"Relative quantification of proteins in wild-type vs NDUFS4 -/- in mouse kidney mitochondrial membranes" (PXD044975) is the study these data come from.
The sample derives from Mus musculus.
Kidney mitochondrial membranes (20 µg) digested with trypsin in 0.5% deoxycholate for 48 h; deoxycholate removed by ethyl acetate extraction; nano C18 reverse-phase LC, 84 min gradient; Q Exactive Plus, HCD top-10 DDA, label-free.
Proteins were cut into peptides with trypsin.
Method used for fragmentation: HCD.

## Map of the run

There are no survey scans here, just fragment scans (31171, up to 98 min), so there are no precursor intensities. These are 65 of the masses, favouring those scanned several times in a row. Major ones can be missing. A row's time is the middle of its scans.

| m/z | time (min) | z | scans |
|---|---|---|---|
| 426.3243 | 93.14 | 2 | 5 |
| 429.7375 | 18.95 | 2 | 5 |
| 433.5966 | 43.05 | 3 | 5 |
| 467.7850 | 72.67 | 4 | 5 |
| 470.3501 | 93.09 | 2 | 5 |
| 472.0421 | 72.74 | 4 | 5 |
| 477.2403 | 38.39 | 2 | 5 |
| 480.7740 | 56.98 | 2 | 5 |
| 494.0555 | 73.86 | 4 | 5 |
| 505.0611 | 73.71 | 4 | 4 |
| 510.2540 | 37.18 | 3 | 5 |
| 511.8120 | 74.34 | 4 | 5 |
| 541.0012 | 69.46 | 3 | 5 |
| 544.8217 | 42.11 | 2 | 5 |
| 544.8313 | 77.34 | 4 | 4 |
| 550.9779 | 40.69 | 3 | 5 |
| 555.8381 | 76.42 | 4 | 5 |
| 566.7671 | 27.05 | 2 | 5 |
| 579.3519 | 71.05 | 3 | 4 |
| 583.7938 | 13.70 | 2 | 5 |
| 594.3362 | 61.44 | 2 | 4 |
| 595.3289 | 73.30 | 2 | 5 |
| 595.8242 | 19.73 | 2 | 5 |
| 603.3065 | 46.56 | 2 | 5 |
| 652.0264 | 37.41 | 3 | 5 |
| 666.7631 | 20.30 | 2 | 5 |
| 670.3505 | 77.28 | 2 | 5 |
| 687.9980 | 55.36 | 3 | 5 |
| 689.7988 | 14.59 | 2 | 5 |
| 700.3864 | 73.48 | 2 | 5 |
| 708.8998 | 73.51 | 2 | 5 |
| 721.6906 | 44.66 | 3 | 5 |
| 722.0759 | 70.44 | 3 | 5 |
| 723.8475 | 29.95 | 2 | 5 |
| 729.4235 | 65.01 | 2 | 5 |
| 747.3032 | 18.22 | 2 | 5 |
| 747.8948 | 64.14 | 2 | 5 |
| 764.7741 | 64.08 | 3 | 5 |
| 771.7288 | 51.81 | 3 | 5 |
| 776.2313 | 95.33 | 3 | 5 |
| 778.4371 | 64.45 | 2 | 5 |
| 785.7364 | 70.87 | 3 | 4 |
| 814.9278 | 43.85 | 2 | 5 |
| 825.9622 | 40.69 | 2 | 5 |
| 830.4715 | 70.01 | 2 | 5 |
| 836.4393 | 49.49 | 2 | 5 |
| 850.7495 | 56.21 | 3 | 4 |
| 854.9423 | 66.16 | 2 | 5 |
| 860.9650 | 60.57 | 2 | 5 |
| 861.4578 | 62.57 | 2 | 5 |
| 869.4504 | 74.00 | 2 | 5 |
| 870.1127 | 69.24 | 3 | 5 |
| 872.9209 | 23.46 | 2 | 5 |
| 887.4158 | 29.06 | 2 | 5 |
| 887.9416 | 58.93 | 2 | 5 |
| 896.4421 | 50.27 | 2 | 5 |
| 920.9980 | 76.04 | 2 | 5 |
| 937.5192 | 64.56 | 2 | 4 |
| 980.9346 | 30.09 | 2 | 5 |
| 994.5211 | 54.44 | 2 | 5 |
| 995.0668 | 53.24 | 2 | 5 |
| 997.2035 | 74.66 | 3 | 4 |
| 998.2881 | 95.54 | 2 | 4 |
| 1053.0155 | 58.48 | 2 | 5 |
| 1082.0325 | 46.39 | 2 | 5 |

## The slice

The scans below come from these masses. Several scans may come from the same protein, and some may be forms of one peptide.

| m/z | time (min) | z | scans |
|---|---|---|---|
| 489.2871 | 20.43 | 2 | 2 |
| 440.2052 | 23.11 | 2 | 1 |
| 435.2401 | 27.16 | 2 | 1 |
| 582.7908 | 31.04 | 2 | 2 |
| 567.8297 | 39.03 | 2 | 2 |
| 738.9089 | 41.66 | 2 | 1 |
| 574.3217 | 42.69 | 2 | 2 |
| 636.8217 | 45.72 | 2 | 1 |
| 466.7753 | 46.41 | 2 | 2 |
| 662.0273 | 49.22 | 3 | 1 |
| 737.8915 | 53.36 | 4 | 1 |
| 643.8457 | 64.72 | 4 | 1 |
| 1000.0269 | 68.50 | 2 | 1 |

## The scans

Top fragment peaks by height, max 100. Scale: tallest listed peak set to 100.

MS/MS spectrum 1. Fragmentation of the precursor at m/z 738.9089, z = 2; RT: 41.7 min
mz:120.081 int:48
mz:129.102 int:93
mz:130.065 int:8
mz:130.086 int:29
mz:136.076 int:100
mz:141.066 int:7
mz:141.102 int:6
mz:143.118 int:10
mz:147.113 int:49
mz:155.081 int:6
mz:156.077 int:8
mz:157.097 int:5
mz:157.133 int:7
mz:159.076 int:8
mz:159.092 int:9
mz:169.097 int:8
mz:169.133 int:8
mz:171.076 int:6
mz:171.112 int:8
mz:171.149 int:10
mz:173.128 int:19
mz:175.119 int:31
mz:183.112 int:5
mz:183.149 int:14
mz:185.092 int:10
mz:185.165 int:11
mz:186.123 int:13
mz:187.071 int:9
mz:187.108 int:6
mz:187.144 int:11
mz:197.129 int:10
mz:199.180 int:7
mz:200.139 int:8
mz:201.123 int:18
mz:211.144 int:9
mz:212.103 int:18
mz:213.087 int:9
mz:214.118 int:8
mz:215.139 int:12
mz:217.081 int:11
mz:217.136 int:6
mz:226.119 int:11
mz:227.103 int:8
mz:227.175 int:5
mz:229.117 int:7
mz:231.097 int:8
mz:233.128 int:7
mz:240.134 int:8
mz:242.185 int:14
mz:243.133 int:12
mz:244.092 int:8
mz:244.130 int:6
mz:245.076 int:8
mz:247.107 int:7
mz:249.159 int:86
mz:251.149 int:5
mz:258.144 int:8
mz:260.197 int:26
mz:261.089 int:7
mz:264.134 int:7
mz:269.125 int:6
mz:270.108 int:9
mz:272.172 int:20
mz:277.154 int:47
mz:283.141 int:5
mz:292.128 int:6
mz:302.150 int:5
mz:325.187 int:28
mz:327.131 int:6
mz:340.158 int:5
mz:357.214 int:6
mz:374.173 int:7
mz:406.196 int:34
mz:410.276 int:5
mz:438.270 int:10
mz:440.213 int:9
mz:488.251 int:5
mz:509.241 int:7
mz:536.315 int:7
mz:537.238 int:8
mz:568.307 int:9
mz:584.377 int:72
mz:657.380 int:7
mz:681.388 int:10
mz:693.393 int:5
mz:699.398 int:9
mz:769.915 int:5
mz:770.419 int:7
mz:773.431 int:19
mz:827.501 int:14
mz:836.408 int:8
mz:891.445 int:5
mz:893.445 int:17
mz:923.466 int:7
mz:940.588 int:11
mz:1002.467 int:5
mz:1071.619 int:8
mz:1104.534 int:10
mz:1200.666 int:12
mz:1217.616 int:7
Candidate: YLEMLKDPNIIK
ID confidence: 99%
Source protein: Glutamyl aminopeptidase (Enpep, P16406)
Fragment annotation:
mz,ion
129.102,y1-H2O
130.086,y1-NH3
136.076,imm(Y)
147.113,y1
242.185,y2-H2O
249.159,a2
260.197,y2
277.154,b2
325.187,int(PNI)
327.131,int(DPN)
357.214,int(LKD)
374.173,int(LEM)
406.196,b3
438.270,int(PNII)
440.213,int(DPNI)
488.251,int(MLKD)
509.241,a4
536.315,y9²⁺
537.238,b4
584.377,y5
657.380,y11²⁺
681.388,y6-H2O
699.398,y6
827.501,y7
893.445,b7
940.588,y8
1071.619,y9
1104.534,b9
1200.666,y10
1217.616,b10

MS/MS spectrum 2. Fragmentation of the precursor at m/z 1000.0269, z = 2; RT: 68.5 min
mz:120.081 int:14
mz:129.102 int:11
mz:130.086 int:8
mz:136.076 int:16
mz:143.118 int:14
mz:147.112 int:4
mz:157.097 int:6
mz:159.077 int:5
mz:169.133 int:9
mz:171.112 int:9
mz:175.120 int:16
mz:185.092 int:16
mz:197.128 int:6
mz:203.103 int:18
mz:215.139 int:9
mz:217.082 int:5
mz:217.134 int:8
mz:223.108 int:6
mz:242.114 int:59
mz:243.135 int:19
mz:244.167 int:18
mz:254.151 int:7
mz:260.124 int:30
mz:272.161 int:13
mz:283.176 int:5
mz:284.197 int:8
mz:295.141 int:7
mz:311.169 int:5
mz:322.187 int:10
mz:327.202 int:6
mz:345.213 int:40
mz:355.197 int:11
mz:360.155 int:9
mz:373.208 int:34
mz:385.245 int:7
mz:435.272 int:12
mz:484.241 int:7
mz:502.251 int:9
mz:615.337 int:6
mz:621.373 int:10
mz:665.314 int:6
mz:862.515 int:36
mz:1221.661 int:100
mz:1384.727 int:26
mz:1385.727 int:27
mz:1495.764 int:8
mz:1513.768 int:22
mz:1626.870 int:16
Candidate: TTGIIEYPFDLQSVIFR
ID confidence: 99%
Source protein: Guanine nucleotide-binding protein G(q) subunit alpha (Gnaq, P21279)
Fragment annotation:
mz,ion
120.081,imm(F)
136.076,imm(Y)
143.118,int(GI-CO)
159.077,int(TG)
171.112,int(GI)
175.120,y1
185.092,b2-H2O
203.103,b2
215.139,int(IE-CO)
242.114,b3-H2O
243.135,int(IE)
254.151,int(TGI-H2O)
260.124,b3
272.161,int(TGI)
284.197,int(GII)
322.187,y2
345.213,a4
355.197,b4-H2O
360.155,int(PFD)
373.208,b4
385.245,int(TGII)
435.272,y3
615.337,b6
621.373,y5
862.515,y7
1221.661,y10
1384.727,y11
1385.727,y11 13C
1495.764,y12-H2O
1513.768,y12

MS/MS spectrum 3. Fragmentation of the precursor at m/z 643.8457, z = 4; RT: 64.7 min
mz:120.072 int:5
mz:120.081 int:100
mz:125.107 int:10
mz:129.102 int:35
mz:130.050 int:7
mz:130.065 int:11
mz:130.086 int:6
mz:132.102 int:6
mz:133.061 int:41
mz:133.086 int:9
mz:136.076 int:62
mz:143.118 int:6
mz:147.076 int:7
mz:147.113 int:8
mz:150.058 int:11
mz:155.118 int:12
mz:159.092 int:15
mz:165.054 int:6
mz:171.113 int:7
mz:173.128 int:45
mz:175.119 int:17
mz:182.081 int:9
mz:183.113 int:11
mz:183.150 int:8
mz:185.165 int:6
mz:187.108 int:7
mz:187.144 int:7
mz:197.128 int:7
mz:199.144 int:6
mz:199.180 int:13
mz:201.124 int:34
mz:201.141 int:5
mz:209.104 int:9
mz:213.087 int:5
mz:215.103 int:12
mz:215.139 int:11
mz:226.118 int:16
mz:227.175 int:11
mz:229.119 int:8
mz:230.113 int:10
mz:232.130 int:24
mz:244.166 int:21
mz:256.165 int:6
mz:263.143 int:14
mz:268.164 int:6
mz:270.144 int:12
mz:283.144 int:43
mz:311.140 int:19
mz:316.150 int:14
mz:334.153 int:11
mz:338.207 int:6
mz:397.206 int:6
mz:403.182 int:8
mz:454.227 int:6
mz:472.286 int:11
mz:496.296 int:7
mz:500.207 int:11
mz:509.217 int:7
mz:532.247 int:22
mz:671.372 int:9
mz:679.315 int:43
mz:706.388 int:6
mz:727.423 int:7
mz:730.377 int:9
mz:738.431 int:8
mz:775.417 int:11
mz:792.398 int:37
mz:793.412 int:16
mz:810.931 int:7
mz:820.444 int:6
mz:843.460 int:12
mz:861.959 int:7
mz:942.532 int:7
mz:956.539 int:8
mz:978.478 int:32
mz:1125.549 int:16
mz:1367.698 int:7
Candidate: LSSLDVVHAALVNKFWLFGGNER
ID confidence: 90%
Source protein: Glycine N-acyltransferase (Glyat, Q91XE0)
Fragment annotation:
mz,ion
120.081,imm(F)
159.092,imm(W)
173.128,a2
175.119,y1
183.113,b2-H2O
201.124,b2
256.165,int(AAL)
270.144,b3-H2O
316.150,int(SLD)
403.182,int(SSLD)
532.247,y5
679.315,y6
792.398,y7
978.478,y8
1125.549,y9
1367.698,y11

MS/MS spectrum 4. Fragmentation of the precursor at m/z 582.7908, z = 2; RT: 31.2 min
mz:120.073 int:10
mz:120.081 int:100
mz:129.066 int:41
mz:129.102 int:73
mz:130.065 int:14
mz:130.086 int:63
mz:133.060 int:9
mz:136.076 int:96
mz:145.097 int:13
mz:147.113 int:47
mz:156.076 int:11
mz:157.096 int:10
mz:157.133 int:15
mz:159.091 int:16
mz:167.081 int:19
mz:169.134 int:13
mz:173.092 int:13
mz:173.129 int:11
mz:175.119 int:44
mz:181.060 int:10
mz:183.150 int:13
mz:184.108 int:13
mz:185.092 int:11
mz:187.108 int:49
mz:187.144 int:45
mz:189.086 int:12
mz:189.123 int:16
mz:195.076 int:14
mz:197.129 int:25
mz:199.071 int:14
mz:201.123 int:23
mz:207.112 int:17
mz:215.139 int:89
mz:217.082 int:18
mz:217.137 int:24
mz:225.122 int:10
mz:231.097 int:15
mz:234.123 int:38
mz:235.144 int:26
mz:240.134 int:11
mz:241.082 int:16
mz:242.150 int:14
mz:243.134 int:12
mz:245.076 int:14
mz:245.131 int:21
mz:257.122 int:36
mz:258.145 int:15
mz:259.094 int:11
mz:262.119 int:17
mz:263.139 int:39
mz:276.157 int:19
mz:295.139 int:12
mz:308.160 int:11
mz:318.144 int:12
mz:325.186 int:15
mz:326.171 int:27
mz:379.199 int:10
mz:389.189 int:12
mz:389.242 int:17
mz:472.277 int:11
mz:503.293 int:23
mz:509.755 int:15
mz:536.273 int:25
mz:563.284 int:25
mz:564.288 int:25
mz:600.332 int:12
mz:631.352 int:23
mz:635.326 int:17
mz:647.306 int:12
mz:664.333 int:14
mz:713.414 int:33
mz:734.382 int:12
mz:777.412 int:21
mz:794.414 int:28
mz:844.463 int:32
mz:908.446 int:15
Candidate: GAQMLQM(ox)LEK
ID confidence: 99%
Source protein: Glycine N-acyltransferase (Glyat, Q91XE0)
Fragment annotation:
mz,ion
129.066,b2
129.102,y1-H2O
130.086,y1-NH3
147.113,y1
257.122,b3
258.145,y2-H2O
276.157,y2
389.242,y3
472.277,y4-CH4SO
509.755,y8-H2O²⁺
536.273,y4
600.332,y5-CH4SO
647.306,y5-NH3
664.333,y5
713.414,y6-CH4SO
777.412,y6
844.463,y7-CH4SO
908.446,y7

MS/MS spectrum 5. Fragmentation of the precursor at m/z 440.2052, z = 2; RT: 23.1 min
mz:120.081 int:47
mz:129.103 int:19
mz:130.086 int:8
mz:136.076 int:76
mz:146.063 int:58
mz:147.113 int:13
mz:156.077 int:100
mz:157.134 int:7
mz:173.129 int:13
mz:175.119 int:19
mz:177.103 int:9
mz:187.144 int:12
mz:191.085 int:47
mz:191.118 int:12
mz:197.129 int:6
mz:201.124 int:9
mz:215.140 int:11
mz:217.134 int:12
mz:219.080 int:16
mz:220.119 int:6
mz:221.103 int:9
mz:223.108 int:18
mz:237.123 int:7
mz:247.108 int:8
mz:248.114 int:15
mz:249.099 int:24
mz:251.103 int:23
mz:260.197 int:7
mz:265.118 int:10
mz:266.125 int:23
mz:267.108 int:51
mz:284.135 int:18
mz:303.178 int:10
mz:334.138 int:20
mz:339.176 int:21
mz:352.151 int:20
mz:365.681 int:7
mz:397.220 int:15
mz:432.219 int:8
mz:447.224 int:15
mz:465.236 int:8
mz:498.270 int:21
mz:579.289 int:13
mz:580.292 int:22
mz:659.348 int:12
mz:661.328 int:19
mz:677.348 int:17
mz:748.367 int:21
Candidate: MSYTLQH
ID confidence: 99%
Source protein: Glycine N-acyltransferase (Glyat, Q91XE0)
Fragment annotation:
mz,ion
136.076,imm(Y)
156.077,y1
187.144,int(TL-CO)
191.085,a2
197.129,int(TL-H2O)
215.140,int(TL)
219.080,b2
223.108,int(SY-CO)
237.123,int(YT-CO)
247.108,int(YT-H2O)
251.103,int(SY)
265.118,int(YT)
266.125,y2-H2O
267.108,y2-NH3
284.135,y2
334.138,int(SYT-H2O)
352.151,int(SYT)
365.681,y6-H2O²⁺
397.220,y3
465.236,int(SYTL)
498.270,y4
661.328,y5
748.367,y6

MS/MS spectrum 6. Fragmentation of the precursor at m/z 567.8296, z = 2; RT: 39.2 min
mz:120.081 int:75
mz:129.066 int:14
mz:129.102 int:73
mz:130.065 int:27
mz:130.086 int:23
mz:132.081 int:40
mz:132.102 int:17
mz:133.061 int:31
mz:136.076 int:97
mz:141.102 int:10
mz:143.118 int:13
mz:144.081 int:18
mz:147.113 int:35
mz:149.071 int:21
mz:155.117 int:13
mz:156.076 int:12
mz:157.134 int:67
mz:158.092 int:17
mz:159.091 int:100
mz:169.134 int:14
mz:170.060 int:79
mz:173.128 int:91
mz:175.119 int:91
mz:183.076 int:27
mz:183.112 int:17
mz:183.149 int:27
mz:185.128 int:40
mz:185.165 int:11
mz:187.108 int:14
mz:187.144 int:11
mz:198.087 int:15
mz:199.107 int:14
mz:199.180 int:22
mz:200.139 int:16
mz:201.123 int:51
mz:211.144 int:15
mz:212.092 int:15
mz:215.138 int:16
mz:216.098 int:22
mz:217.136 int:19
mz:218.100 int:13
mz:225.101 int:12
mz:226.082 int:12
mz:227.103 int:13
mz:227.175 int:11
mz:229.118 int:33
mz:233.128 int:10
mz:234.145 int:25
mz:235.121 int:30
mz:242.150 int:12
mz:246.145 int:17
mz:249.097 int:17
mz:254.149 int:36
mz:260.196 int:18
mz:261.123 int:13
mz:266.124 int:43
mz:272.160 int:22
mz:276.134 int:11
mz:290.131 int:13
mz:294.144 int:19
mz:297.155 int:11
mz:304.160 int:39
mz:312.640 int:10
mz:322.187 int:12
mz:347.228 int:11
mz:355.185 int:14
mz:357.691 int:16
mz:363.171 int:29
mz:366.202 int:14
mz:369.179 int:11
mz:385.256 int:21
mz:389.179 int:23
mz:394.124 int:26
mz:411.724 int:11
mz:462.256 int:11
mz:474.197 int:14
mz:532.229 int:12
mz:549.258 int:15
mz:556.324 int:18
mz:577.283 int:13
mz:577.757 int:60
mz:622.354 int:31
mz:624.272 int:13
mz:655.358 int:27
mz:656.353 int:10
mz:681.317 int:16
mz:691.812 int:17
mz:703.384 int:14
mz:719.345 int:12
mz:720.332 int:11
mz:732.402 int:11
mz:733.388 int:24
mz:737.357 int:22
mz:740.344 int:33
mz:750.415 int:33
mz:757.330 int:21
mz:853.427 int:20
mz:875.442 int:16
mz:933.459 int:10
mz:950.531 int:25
Candidate: LASIQSFQIK
ID confidence: 99%
Source protein: Glycine N-acyltransferase (Glyat, Q91XE0)
Fragment annotation:
mz,ion
120.081,imm(F)
129.102,y1-H2O
130.086,y1-NH3
147.113,y1
157.134,a2
185.128,b2
254.149,b3-H2O
260.196,y2
272.160,b3
622.354,y5
732.402,y6-H2O
733.388,y6-NH3
750.415,y6
950.531,y8

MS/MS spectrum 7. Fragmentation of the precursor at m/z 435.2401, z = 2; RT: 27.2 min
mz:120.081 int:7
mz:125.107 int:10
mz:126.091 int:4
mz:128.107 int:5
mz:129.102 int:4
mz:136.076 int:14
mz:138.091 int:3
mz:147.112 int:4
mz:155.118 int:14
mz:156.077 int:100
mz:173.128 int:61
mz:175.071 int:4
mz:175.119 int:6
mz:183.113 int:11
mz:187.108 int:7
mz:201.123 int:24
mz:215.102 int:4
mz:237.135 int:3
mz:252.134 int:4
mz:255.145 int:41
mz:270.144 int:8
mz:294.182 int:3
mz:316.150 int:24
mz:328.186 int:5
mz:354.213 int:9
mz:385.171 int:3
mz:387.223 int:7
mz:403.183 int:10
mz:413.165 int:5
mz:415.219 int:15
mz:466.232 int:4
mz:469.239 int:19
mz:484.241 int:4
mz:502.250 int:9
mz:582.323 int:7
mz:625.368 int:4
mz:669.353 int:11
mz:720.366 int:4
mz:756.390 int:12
Candidate: LSSLDVVH
ID confidence: 99%
Source protein: Glycine N-acyltransferase (Glyat, Q91XE0)
Fragment annotation:
mz,ion
156.077,y1
173.128,a2
175.071,int(SS)
183.113,b2-H2O
187.108,int(DV-CO)
201.123,b2
215.102,int(DV)
237.135,y2-H2O
255.145,y2
270.144,b3-H2O
316.150,int(SLD)
328.186,int(LDV)
354.213,y3
403.183,int(SSLD)
415.219,int(SLDV)
469.239,y4
582.323,y5
669.353,y6
756.390,y7

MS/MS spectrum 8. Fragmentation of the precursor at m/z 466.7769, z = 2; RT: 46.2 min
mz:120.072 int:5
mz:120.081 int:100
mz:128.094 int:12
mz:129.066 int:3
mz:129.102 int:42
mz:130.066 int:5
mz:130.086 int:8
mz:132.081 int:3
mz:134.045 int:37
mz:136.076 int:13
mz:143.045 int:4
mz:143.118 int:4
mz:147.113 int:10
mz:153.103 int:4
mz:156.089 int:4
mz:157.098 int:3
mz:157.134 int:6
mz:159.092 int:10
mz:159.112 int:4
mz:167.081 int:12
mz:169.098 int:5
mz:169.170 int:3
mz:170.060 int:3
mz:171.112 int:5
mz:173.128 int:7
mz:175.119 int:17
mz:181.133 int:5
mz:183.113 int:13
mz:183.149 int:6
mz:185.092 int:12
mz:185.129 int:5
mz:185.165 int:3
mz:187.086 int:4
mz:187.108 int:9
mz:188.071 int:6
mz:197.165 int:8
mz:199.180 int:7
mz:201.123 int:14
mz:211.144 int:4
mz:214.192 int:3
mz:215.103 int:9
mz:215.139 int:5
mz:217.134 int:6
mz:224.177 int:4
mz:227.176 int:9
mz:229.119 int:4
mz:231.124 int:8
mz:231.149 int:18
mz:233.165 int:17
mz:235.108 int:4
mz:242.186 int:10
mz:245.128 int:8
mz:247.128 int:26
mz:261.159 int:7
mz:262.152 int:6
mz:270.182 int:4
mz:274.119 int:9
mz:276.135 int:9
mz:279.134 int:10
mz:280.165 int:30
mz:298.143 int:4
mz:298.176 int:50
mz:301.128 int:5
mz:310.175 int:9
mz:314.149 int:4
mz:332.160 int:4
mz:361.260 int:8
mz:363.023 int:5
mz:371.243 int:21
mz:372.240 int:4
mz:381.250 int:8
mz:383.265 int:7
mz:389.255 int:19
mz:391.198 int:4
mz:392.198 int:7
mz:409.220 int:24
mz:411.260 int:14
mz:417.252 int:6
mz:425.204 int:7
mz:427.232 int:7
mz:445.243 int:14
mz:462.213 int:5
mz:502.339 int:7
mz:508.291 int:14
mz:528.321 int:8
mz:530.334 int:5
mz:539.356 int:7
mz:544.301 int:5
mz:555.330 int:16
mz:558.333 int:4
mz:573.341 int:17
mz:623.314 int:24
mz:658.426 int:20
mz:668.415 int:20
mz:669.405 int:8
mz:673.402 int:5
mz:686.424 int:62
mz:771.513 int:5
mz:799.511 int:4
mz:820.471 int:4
Candidate: KLFPSLLD
ID confidence: 98%
Source protein: Glycine N-acyltransferase (Glyat, Q91XE0)
Fragment annotation:
mz,ion
120.081,imm(F)
134.045,y1
214.192,a2
224.177,b2-H2O
229.119,y2-H2O
242.186,b2
247.128,y2
280.165,int(PSL-H2O)
298.176,int(PSL)
314.149,int(FPS-H2O)
332.160,int(FPS)
361.260,a3
371.243,b3-H2O
389.255,b3
411.260,int(PSLL)
445.243,int(LFPS)
544.301,y5
555.330,b5-H2O
573.341,b5
658.426,a6
668.415,b6-H2O
669.405,b6-NH3
686.424,b6
771.513,a7
799.511,b7

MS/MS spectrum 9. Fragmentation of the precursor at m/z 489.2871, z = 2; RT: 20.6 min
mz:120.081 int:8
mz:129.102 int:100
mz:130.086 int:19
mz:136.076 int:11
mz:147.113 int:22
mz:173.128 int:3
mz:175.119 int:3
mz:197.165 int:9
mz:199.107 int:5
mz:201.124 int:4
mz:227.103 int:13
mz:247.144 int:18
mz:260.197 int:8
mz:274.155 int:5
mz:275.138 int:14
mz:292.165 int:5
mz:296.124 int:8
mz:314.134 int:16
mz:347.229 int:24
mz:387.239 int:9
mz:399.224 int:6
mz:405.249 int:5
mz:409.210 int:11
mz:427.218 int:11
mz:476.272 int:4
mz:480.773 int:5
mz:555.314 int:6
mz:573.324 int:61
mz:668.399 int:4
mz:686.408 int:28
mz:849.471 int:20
Candidate: KYLPESLK
ID confidence: 99%
Source protein: Glycine N-acyltransferase (Glyat, Q91XE0) (or a close relative)
Fragment annotation:
mz,ion
129.102,y1-H2O
130.086,y1-NH3
136.076,imm(Y)
147.113,y1
173.128,int(SL-CO)
199.107,int(PE-CO)
201.124,int(SL)
227.103,int(PE)
260.197,y2
274.155,b2-H2O
275.138,b2-NH3
292.165,b2
296.124,int(PES-H2O)
314.134,int(PES)
347.229,y3
387.239,b3-H2O
405.249,b3
427.218,int(LPES)
476.272,y4
480.773,precursor-NH3²⁺
555.314,y5-H2O
573.324,y5
668.399,y6-H2O
686.408,y6
849.471,y7

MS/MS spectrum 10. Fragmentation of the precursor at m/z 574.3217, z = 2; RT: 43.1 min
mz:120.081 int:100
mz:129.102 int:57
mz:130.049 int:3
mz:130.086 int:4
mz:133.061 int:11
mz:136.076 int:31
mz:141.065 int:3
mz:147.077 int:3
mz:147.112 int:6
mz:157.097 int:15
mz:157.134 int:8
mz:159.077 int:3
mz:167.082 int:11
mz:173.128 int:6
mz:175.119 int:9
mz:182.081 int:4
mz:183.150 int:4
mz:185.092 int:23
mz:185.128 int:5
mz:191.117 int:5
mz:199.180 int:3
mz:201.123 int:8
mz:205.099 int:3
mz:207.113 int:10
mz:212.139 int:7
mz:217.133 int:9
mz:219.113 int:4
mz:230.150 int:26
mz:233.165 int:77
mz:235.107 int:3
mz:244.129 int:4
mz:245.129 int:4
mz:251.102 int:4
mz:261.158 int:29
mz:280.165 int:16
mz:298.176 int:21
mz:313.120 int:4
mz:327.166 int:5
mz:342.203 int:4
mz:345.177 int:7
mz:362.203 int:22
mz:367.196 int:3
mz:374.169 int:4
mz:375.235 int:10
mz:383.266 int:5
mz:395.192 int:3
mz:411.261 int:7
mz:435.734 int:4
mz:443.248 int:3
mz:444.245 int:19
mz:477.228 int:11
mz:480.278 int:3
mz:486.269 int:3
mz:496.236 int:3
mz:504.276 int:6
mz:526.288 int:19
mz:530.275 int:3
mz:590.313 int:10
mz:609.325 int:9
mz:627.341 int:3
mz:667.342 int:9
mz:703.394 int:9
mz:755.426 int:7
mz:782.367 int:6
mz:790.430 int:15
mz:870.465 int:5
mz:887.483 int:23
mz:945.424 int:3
Candidate: LFPSLLDTKN
ID confidence: 99%
Source protein: Glycine N-acyltransferase (Glyat, Q91XE0)
Fragment annotation:
mz,ion
120.081,imm(F)
133.061,y1
157.097,int(PS-CO)
167.082,int(PS-H2O)
173.128,int(SL-CO)
185.092,int(PS)
201.123,int(SL)
212.139,int(TK-H2O)
217.133,int(FP-CO)
230.150,int(TK)
233.165,a2
244.129,y2-NH3
245.129,int(FP)
261.158,b2
280.165,int(PSL-H2O)
298.176,int(PSL)
342.203,int(LLD)
345.177,y3-NH3
362.203,y3
411.261,int(PSLL)
435.734,y8-NH3²⁺
443.248,int(LLDT)
444.245,y8²⁺
477.228,y4
526.288,int(PSLLD)
590.313,y5
703.394,y6
790.430,y7
870.465,y8-NH3
887.483,b8

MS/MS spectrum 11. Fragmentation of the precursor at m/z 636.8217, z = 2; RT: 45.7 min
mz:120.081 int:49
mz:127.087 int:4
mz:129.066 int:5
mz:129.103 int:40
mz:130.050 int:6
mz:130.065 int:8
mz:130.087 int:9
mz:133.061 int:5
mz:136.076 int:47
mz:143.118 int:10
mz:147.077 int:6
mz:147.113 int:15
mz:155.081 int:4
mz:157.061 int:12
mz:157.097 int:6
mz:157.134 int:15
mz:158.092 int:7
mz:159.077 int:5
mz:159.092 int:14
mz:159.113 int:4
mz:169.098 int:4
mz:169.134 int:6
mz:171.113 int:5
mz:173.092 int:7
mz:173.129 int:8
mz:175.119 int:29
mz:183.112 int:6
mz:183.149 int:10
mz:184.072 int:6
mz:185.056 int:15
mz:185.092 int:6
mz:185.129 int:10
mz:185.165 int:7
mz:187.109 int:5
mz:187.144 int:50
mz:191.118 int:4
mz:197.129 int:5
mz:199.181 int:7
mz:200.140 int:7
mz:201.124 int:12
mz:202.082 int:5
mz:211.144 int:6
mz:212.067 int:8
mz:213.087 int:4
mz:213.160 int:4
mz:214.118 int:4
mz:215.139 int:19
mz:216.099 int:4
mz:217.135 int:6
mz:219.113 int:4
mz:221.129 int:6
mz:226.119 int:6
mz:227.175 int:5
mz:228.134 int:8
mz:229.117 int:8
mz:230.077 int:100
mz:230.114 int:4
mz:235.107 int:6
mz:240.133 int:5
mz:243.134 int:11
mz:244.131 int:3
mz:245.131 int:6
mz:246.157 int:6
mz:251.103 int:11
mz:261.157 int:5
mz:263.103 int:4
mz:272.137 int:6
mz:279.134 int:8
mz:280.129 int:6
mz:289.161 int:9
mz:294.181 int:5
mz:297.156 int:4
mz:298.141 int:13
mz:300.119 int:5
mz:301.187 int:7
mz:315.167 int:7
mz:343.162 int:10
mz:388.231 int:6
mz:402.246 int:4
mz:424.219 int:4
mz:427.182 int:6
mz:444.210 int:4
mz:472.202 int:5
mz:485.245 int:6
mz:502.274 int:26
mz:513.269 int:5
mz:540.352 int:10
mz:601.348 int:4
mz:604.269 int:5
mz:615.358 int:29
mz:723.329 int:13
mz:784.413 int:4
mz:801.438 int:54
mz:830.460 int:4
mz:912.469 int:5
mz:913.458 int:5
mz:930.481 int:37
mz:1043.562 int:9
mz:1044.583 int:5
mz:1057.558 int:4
Candidate: NN(deam)IEWLNVNR
ID confidence: 55%
Not ruled out: N(deam)NIEWLNVNR (45%)
Source protein: Glutamyl aminopeptidase (Enpep, P16406)
Fragment annotation under the best match:
mz,ion
158.092,y1-NH3
159.092,imm(W)
175.119,y1
202.082,a2
212.067,b2-H2O
230.077,b2
272.137,y2-NH3
289.161,y2
315.167,a3
343.162,b3
388.231,y3
444.210,a4
472.202,b4
485.245,y4-NH3
502.274,y4
615.358,y5
784.413,y6-NH3
801.438,y6
912.469,y7-H2O
913.458,y7-NH3
930.481,y7
1043.562,y8

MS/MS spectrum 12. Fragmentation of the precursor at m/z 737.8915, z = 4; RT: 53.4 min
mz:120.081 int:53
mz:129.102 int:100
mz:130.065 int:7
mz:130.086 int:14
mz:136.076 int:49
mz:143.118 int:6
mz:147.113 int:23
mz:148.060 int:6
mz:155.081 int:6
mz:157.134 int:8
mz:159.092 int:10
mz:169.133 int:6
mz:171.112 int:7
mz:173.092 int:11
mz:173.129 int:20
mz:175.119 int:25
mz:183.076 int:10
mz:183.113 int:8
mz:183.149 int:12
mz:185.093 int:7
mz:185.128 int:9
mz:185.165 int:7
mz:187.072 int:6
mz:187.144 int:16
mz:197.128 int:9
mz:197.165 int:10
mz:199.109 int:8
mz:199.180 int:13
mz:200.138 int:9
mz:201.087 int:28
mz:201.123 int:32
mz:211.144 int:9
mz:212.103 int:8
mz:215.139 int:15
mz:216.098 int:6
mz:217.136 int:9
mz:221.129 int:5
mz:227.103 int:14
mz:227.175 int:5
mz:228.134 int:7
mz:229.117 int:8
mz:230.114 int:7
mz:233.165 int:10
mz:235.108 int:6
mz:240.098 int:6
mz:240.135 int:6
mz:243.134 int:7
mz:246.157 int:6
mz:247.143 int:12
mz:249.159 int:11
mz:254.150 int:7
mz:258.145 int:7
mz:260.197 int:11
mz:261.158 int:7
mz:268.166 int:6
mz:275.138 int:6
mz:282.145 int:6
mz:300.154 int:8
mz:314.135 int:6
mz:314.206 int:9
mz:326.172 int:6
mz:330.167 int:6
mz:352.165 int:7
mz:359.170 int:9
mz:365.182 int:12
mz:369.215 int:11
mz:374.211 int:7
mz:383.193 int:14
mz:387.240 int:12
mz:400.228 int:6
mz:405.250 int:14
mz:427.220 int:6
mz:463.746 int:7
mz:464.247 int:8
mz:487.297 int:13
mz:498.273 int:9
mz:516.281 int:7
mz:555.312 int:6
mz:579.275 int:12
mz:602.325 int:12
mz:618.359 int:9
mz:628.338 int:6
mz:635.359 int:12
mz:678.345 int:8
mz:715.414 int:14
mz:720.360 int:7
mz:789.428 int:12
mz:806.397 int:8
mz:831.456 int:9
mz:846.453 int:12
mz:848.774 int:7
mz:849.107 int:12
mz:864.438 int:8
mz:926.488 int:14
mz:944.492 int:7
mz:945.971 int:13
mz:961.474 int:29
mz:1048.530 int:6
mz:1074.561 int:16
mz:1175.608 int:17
Relative to scan 9, the neutral mass is about 1970.98 Da heavier. The peaks in common include that scan's b3, y1 and y2.
Candidate: KYLPESLKVYGTVYHMIHGNPFNLK
ID confidence: 90%
Source protein: Glycine N-acyltransferase (Glyat, Q91XE0)
Fragment annotation:
mz,ion
120.081,imm(F)
129.102,y1-H2O
130.086,y1-NH3
136.076,imm(Y)
147.113,y1
240.135,int(GTV-H2O)
258.145,int(GTV)
260.197,y2
261.158,y4²⁺
275.138,b2-NH3
314.135,int(PES)
330.167,int(ESL)
359.170,int(NPF)
387.240,b3-H2O
405.250,b3
427.220,int(LPES)
463.746,y8²⁺
555.312,int(PESLK)
618.359,y5
789.428,y7
831.456,b7
848.774,y22³⁺
849.107,y22³⁺ 13C
864.438,y15²⁺
926.488,y8
945.971,y16²⁺

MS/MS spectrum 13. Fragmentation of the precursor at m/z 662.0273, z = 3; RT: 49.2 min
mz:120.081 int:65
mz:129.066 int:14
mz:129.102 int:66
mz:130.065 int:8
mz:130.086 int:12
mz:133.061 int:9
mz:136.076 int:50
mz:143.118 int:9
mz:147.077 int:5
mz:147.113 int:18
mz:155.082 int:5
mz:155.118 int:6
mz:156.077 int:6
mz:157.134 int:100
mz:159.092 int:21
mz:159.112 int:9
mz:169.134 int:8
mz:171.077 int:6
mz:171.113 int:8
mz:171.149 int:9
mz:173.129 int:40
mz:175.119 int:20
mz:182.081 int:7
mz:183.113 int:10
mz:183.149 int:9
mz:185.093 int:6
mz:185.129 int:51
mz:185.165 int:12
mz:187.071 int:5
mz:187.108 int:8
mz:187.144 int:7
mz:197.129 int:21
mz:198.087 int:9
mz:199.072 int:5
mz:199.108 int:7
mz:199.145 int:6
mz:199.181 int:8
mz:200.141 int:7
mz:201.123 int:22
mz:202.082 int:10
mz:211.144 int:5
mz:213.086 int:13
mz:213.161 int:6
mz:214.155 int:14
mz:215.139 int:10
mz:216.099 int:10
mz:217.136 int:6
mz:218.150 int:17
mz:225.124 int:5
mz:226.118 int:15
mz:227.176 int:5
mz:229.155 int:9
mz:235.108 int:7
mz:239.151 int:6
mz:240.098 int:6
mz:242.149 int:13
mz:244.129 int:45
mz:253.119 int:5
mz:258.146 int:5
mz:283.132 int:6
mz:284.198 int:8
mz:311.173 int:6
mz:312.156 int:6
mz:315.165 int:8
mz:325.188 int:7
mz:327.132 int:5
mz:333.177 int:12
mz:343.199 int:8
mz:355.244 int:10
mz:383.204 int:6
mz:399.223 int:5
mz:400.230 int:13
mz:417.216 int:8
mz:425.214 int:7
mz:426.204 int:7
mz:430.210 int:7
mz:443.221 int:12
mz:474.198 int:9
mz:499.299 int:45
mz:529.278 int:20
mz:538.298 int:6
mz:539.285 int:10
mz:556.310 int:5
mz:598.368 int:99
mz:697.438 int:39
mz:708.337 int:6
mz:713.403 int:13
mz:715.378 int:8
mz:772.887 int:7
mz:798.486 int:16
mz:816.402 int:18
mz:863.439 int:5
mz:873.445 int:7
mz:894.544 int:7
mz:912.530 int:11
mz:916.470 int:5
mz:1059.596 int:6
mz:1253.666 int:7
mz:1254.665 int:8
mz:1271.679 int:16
Candidate: ALVDKWPDFNTVVVRPQ
ID confidence: 99%
Source protein: Glycine N-acyltransferase (Glyat, Q91XE0)
Fragment annotation:
mz,ion
120.081,imm(F)
129.066,y1-H2O
147.077,y1
157.134,a2
159.092,imm(W)
171.149,int(VV-CO)
173.129,int(TV-CO)
183.113,int(TV-H2O)
185.093,int(PD-CO)
185.129,b2
185.165,int(LV-CO)
198.087,int(NT-H2O)
199.145,int(VV)
201.123,int(TV)
213.086,int(PD)
213.161,int(LV)
216.099,int(NT)
226.118,y2-H2O
244.129,y2
284.198,b3
315.165,int(NTV)
343.199,int(VDK)
355.244,int(VVR)
383.204,y3-NH3
399.223,b4
400.230,y3
430.210,int(DKW)
474.198,int(PDFN)
499.299,y4
529.278,int(VDKW)
598.368,y5
697.438,y6
713.403,b6
798.486,y7
912.530,y8
1059.596,y9
1253.666,y11-H2O
1254.665,y11-H2O 13C
1271.679,y11

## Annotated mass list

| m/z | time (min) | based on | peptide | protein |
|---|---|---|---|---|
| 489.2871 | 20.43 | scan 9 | KYLPESLK | Glyat (or a close relative) |
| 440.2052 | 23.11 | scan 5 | MSYTLQH | Glyat |
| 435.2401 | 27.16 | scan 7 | LSSLDVVH | Glyat |
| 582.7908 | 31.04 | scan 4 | GAQMLQM(ox)LEK | Glyat |
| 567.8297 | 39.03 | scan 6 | LASIQSFQIK | Glyat |
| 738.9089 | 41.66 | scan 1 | YLEMLKDPNIIK | Enpep |
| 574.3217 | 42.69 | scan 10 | LFPSLLDTKN | Glyat |
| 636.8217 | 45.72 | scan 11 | NN(deam)IEWLNVNR (site uncertain) | Enpep |
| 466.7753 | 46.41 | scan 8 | KLFPSLLD | Glyat |
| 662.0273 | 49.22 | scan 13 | ALVDKWPDFNTVVVRPQ | Glyat |
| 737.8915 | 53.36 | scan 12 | KYLPESLKVYGTVYHMIHGNPFNLK | Glyat |
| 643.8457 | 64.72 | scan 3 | LSSLDVVHAALVNKFWLFGGNER | Glyat |
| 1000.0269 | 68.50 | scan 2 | TTGIIEYPFDLQSVIFR | Gnaq |

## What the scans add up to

- Scans 1 and 11: 2 peptides of Glutamyl aminopeptidase (Enpep, P16406). These scans cover residues 826-837 and 925-934 of its 945 residues.
- Scans 3, 4, 5, 6, 7, 8, 9, 10, 12 and 13: 10 peptides of Glycine N-acyltransferase (Glyat, Q91XE0). These scans cover residues 7-16, 20-61, 118-127, 142-152, 170-192 and 275-281 of its 296 residues. 1 of the peptides could also come from a close relative.